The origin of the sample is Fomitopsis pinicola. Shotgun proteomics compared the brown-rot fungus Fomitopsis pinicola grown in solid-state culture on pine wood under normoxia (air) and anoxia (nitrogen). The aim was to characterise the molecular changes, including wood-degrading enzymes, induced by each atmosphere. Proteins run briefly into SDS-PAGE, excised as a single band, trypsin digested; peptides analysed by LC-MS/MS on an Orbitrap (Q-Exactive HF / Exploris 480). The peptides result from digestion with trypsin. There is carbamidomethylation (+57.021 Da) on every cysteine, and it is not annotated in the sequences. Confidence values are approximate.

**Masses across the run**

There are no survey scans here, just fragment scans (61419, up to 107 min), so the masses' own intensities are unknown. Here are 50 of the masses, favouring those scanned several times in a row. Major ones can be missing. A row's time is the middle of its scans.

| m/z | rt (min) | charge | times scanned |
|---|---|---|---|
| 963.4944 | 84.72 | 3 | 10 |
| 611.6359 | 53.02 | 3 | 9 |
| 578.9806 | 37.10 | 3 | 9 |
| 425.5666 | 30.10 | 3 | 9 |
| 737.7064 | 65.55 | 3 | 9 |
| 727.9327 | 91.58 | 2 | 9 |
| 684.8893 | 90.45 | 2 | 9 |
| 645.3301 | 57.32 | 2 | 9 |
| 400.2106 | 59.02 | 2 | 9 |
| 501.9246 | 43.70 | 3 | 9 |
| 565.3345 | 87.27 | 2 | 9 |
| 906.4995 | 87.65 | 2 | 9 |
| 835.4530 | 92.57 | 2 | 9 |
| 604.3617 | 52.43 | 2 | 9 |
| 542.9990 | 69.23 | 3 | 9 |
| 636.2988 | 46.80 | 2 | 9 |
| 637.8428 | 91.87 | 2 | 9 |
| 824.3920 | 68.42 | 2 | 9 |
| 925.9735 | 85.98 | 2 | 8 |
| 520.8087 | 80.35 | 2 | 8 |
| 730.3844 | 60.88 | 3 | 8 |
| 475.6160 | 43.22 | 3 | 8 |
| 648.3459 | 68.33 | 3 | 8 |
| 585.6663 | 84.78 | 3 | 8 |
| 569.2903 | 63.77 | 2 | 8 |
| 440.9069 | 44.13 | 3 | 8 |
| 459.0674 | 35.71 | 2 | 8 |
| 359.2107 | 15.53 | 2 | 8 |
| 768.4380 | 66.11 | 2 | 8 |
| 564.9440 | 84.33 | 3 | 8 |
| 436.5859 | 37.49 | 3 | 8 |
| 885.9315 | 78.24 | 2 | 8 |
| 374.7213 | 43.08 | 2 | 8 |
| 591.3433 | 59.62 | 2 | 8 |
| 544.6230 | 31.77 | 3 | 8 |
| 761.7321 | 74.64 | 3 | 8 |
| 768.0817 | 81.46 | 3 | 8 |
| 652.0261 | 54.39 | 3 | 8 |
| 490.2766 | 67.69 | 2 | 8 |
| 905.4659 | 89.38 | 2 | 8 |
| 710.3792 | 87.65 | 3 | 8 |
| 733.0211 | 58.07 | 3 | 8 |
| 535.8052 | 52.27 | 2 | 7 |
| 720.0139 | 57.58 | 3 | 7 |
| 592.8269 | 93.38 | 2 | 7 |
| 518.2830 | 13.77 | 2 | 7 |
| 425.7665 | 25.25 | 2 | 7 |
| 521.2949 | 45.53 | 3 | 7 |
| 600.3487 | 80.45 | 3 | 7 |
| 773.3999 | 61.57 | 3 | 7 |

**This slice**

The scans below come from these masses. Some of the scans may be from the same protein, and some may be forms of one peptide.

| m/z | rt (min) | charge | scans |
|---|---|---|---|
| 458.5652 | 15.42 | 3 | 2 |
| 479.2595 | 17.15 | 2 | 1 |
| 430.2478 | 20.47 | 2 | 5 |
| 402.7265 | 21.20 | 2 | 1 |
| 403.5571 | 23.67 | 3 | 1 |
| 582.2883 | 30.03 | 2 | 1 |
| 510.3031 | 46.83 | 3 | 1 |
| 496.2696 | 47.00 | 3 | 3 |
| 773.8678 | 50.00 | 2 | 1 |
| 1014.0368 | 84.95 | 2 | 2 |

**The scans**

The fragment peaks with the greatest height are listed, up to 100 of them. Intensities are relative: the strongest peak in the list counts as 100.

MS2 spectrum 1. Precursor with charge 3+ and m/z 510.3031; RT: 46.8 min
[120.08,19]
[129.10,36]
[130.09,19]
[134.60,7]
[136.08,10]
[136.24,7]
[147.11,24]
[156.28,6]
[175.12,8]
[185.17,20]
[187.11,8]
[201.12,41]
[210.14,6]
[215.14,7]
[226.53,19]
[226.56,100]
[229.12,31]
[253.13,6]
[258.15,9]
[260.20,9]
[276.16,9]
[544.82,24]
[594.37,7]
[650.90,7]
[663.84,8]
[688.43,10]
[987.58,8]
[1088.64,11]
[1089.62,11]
Peak identities: a2 (201.12), y1-H2O (129.10), b2 (229.12), y1 (147.11), y10++ (544.82), y1-NH3 (130.09), y10 (1088.64), y6 (688.43), y2-H2O (258.15), y2 (276.16), y9 (987.58), y12++ (650.90), y11++ (594.37)
Top candidate: VELVTGNKVISIEK
P(correct): 0.90
Protein: Transcription elongation factor SPT5 (FOMPIDRAFT_1035595, S8EE70, Fomitopsis schrenkii)

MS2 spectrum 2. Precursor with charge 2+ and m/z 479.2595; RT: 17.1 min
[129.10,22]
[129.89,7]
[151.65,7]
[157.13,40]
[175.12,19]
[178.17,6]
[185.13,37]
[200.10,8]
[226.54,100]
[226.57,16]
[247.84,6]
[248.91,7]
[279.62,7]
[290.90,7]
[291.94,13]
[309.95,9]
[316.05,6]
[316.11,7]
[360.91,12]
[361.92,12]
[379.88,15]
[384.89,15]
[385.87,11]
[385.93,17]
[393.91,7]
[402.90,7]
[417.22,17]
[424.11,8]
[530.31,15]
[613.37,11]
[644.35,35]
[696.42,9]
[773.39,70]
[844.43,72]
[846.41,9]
Peak identities: y7 (844.43), y6 (773.39), a2 (157.13), b2 (185.13), y5 (644.35), y1 (175.12), y3 (417.22), y4 (530.31)
Top candidate: IAENLNQR
P(correct): 0.99
Protein: Transcription elongation factor SPT5 (FOMPIDRAFT_1035595, S8EE70, Fomitopsis schrenkii)

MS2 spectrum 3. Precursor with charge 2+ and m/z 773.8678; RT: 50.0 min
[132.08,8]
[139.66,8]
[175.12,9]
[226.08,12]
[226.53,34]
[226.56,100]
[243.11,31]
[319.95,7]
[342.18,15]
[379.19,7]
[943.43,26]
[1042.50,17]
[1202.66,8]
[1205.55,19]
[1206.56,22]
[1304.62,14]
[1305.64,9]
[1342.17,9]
Peak identities: b2 (243.11), y7 (943.43), y9 isotope (1206.56), y9 (1205.55), y8 (1042.50), b3 (342.18), y10 (1304.62), b2-NH3 (226.08), y1 (175.12)
Top candidate: NQVYVFQNDTYR
P(correct): 0.90
Protein: Transcription elongation factor SPT5 (FOMPIDRAFT_1035595, S8EE70, Fomitopsis schrenkii)

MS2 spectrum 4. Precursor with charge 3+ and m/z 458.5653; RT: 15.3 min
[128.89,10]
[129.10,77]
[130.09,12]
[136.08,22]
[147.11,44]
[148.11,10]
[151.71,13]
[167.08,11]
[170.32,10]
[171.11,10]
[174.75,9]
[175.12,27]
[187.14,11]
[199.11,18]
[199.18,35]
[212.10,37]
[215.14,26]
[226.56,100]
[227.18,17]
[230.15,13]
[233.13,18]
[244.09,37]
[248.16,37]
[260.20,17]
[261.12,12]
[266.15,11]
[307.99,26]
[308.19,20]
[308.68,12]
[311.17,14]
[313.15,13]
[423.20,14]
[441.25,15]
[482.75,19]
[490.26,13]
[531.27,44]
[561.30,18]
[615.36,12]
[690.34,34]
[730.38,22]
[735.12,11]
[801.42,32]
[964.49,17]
Peak identities: y10++ (531.27), int ADG (244.09), y8 (801.42), y1 (175.12), Imm-Y (136.08), y7 (730.38), y6++ (308.19), y9++ (482.75), b2 (199.11), y9 (964.49), b3 (313.15), y6 (615.36), a2 (171.11)
Top candidate: TPNPYADGGKTPR
P(correct): 0.99
Protein: Transcription elongation factor SPT5 (FOMPIDRAFT_1035595, S8EE70, Fomitopsis schrenkii)

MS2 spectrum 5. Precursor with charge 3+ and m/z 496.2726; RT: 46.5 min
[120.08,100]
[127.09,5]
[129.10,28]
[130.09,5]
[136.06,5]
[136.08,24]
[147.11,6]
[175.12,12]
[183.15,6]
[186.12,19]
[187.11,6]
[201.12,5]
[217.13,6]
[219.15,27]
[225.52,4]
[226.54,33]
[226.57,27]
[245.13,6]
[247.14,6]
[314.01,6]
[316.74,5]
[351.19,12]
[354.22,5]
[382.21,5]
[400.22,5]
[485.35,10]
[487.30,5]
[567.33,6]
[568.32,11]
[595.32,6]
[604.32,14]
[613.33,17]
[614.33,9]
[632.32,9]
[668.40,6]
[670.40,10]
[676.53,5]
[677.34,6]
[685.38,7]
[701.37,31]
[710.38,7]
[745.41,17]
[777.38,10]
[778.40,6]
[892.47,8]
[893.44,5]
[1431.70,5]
Peak identities: y6 (701.37), y5 (604.32), y1 (175.12), y6++ (351.19), b6 (685.38)
Top candidate: KQDLTVTPGSWVR
P(correct): 0.80
Competing matches: something else 0.20
Protein: Transcription elongation factor SPT5 (FOMPIDRAFT_1035595, S8EE70, Fomitopsis schrenkii), if the peptide is right

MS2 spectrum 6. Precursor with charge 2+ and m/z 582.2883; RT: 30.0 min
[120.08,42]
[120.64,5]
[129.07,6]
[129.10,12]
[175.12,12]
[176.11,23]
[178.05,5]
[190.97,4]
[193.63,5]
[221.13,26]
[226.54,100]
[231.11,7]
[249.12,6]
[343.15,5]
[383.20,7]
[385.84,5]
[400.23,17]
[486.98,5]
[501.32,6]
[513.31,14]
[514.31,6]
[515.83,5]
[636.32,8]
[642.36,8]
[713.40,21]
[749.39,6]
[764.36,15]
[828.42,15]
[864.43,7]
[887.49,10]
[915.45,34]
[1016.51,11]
Peak identities: Imm-F (120.08), y8 (915.45), a2 (221.13), y6 (713.40), y3 (400.23), y7 (828.42), y4 (513.31), y1 (175.12), y9 (1016.51), y5 (642.36), b2-H2O (231.11), y3-NH3 (383.20), b2 (249.12)
Top candidate: FTSDAELPQR
P(correct): 0.99
Protein: Transcription elongation factor SPT5 (FOMPIDRAFT_1035595, S8EE70, Fomitopsis schrenkii)

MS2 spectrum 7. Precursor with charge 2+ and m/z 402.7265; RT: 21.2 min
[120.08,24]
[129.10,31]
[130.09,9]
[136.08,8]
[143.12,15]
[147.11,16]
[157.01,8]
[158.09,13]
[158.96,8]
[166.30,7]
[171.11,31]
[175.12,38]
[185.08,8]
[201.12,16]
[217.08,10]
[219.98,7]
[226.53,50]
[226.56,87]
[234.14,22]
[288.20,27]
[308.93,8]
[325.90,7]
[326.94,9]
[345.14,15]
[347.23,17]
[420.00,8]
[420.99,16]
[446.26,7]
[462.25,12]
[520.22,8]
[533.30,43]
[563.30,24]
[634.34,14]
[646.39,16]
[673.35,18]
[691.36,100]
Peak identities: y7 (691.36), y1-H2O (129.10), b2 (171.11), y5 (563.30), y2 (234.14), y7-H2O (673.35), y3 (347.23), y1 (147.11), int GATD (345.14), a2 (143.12), y6 (634.34), y4 (462.25), y1-NH3 (130.09)
Top candidate: LGATDLSK
P(correct): 0.99
Protein: Transcription elongation factor SPT5 (FOMPIDRAFT_1035595, S8EE70, Fomitopsis schrenkii)

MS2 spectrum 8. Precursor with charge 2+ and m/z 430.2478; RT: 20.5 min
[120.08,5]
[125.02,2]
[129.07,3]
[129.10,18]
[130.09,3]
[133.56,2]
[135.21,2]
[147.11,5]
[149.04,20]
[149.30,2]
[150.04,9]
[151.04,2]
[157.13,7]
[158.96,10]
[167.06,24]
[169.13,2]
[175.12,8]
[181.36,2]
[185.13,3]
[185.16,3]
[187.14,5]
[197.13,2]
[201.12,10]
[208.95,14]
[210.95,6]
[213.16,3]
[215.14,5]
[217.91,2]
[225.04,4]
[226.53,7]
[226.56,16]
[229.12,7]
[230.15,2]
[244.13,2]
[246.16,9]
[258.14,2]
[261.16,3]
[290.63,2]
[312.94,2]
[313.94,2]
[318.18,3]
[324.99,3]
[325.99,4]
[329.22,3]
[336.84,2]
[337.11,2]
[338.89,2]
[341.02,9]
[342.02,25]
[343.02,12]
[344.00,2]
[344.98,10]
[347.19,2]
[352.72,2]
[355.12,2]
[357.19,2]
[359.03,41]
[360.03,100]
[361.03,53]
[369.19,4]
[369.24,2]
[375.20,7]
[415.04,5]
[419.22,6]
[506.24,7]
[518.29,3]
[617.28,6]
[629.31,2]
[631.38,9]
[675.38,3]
Compared with scan 1, the neutral mass is about 669.41 Da lighter. The peaks in common include scan 1's b2 and y1. Moved by the same mass: that scan's y9 to 318.18 (y3 here), y10 to 419.22 (y4 here).
Peak identities: y1-H2O (129.10), a2 (201.12), y6 (631.38), b2 (229.12), y4 (419.22), y1 (147.11), y2 (261.16), y5 (518.29), y3 (318.18), y1-NH3 (130.09), y2-NH3 (244.13)
Top candidate: VELVTGNK
P(correct): 0.90
Protein: Transcription elongation factor SPT5 (FOMPIDRAFT_1035595, S8EE70, Fomitopsis schrenkii)

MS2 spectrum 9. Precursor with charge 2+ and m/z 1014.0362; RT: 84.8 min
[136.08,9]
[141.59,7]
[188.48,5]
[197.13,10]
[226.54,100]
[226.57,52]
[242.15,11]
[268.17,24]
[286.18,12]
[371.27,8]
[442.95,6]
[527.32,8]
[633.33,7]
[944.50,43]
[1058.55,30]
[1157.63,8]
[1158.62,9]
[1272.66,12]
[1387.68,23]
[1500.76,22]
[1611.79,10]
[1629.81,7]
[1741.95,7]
Peak identities: y8 (944.50), y9 (1058.55), b3-H2O (268.17), y12 (1387.68), y13 (1500.76), y11 (1272.66), b3 (286.18), int LQ (242.15), y14-NH3 (1611.79), b2-H2O (197.13), y10 isotope (1158.62), y10 (1157.63), b5 (527.32), y5 (633.33)
Top candidate: LTALQLDDVNPTLDEITR
P(correct): 0.90
Protein: Transcription elongation factor SPT5 (FOMPIDRAFT_1035595, S8EE70, Fomitopsis schrenkii)

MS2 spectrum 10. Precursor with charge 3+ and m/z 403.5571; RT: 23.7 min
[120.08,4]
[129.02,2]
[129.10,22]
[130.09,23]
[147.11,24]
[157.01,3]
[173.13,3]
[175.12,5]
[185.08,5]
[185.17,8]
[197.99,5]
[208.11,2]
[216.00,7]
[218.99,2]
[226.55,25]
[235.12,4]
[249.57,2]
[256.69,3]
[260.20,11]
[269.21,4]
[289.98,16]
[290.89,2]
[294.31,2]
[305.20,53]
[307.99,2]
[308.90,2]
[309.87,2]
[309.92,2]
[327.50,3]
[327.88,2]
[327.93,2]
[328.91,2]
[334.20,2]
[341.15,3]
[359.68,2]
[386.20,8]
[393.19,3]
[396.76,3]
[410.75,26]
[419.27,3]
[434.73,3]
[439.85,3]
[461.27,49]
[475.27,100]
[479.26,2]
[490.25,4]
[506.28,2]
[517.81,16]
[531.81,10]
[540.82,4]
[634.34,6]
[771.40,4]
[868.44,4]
Peak identities: a2 (185.17), y6++ (386.20), y5 (634.34), y1 (175.12), y8-NH3++ (490.25), y6 (771.40), y7 (868.44), y3 (393.19), y7++ (434.73), y4 (506.28)
Top candidate: LVQPHQISMR
P(correct): 0.90
Protein: Transcription elongation factor SPT5 (FOMPIDRAFT_1035595, S8EE70, Fomitopsis schrenkii)

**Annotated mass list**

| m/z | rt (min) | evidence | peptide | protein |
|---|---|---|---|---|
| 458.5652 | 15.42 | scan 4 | TPNPYADGGKTPR | Transcription elongation factor SPT5 (S8EE70) |
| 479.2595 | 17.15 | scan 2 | IAENLNQR | Transcription elongation factor SPT5 (S8EE70) |
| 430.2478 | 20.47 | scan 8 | VELVTGNK | Transcription elongation factor SPT5 (S8EE70) |
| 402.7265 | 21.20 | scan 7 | LGATDLSK | Transcription elongation factor SPT5 (S8EE70) |
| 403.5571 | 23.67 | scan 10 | LVQPHQISMR | Transcription elongation factor SPT5 (S8EE70) |
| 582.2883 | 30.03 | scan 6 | FTSDAELPQR | Transcription elongation factor SPT5 (S8EE70) |
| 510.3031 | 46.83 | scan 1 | VELVTGNKVISIEK | Transcription elongation factor SPT5 (S8EE70) |
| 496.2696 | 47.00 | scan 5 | KQDLTVTPGSWVR (uncertain) | Transcription elongation factor SPT5 (S8EE70), if the peptide is right |
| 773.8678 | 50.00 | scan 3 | NQVYVFQNDTYR | Transcription elongation factor SPT5 (S8EE70) |
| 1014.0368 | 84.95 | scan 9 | LTALQLDDVNPTLDEITR | Transcription elongation factor SPT5 (S8EE70) |

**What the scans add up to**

- Scans 1, 2, 3, 4, 6, 7, 8, 9 and 10: 9 peptides of Transcription elongation factor SPT5 (FOMPIDRAFT_1035595, S8EE70, Fomitopsis schrenkii). These scans cover residues 137-144, 152-161, 357-368, 378-395, 576-585, 661-668, 723-736 and 791-803 of its 1091 residues. Scan 5 may belong here too.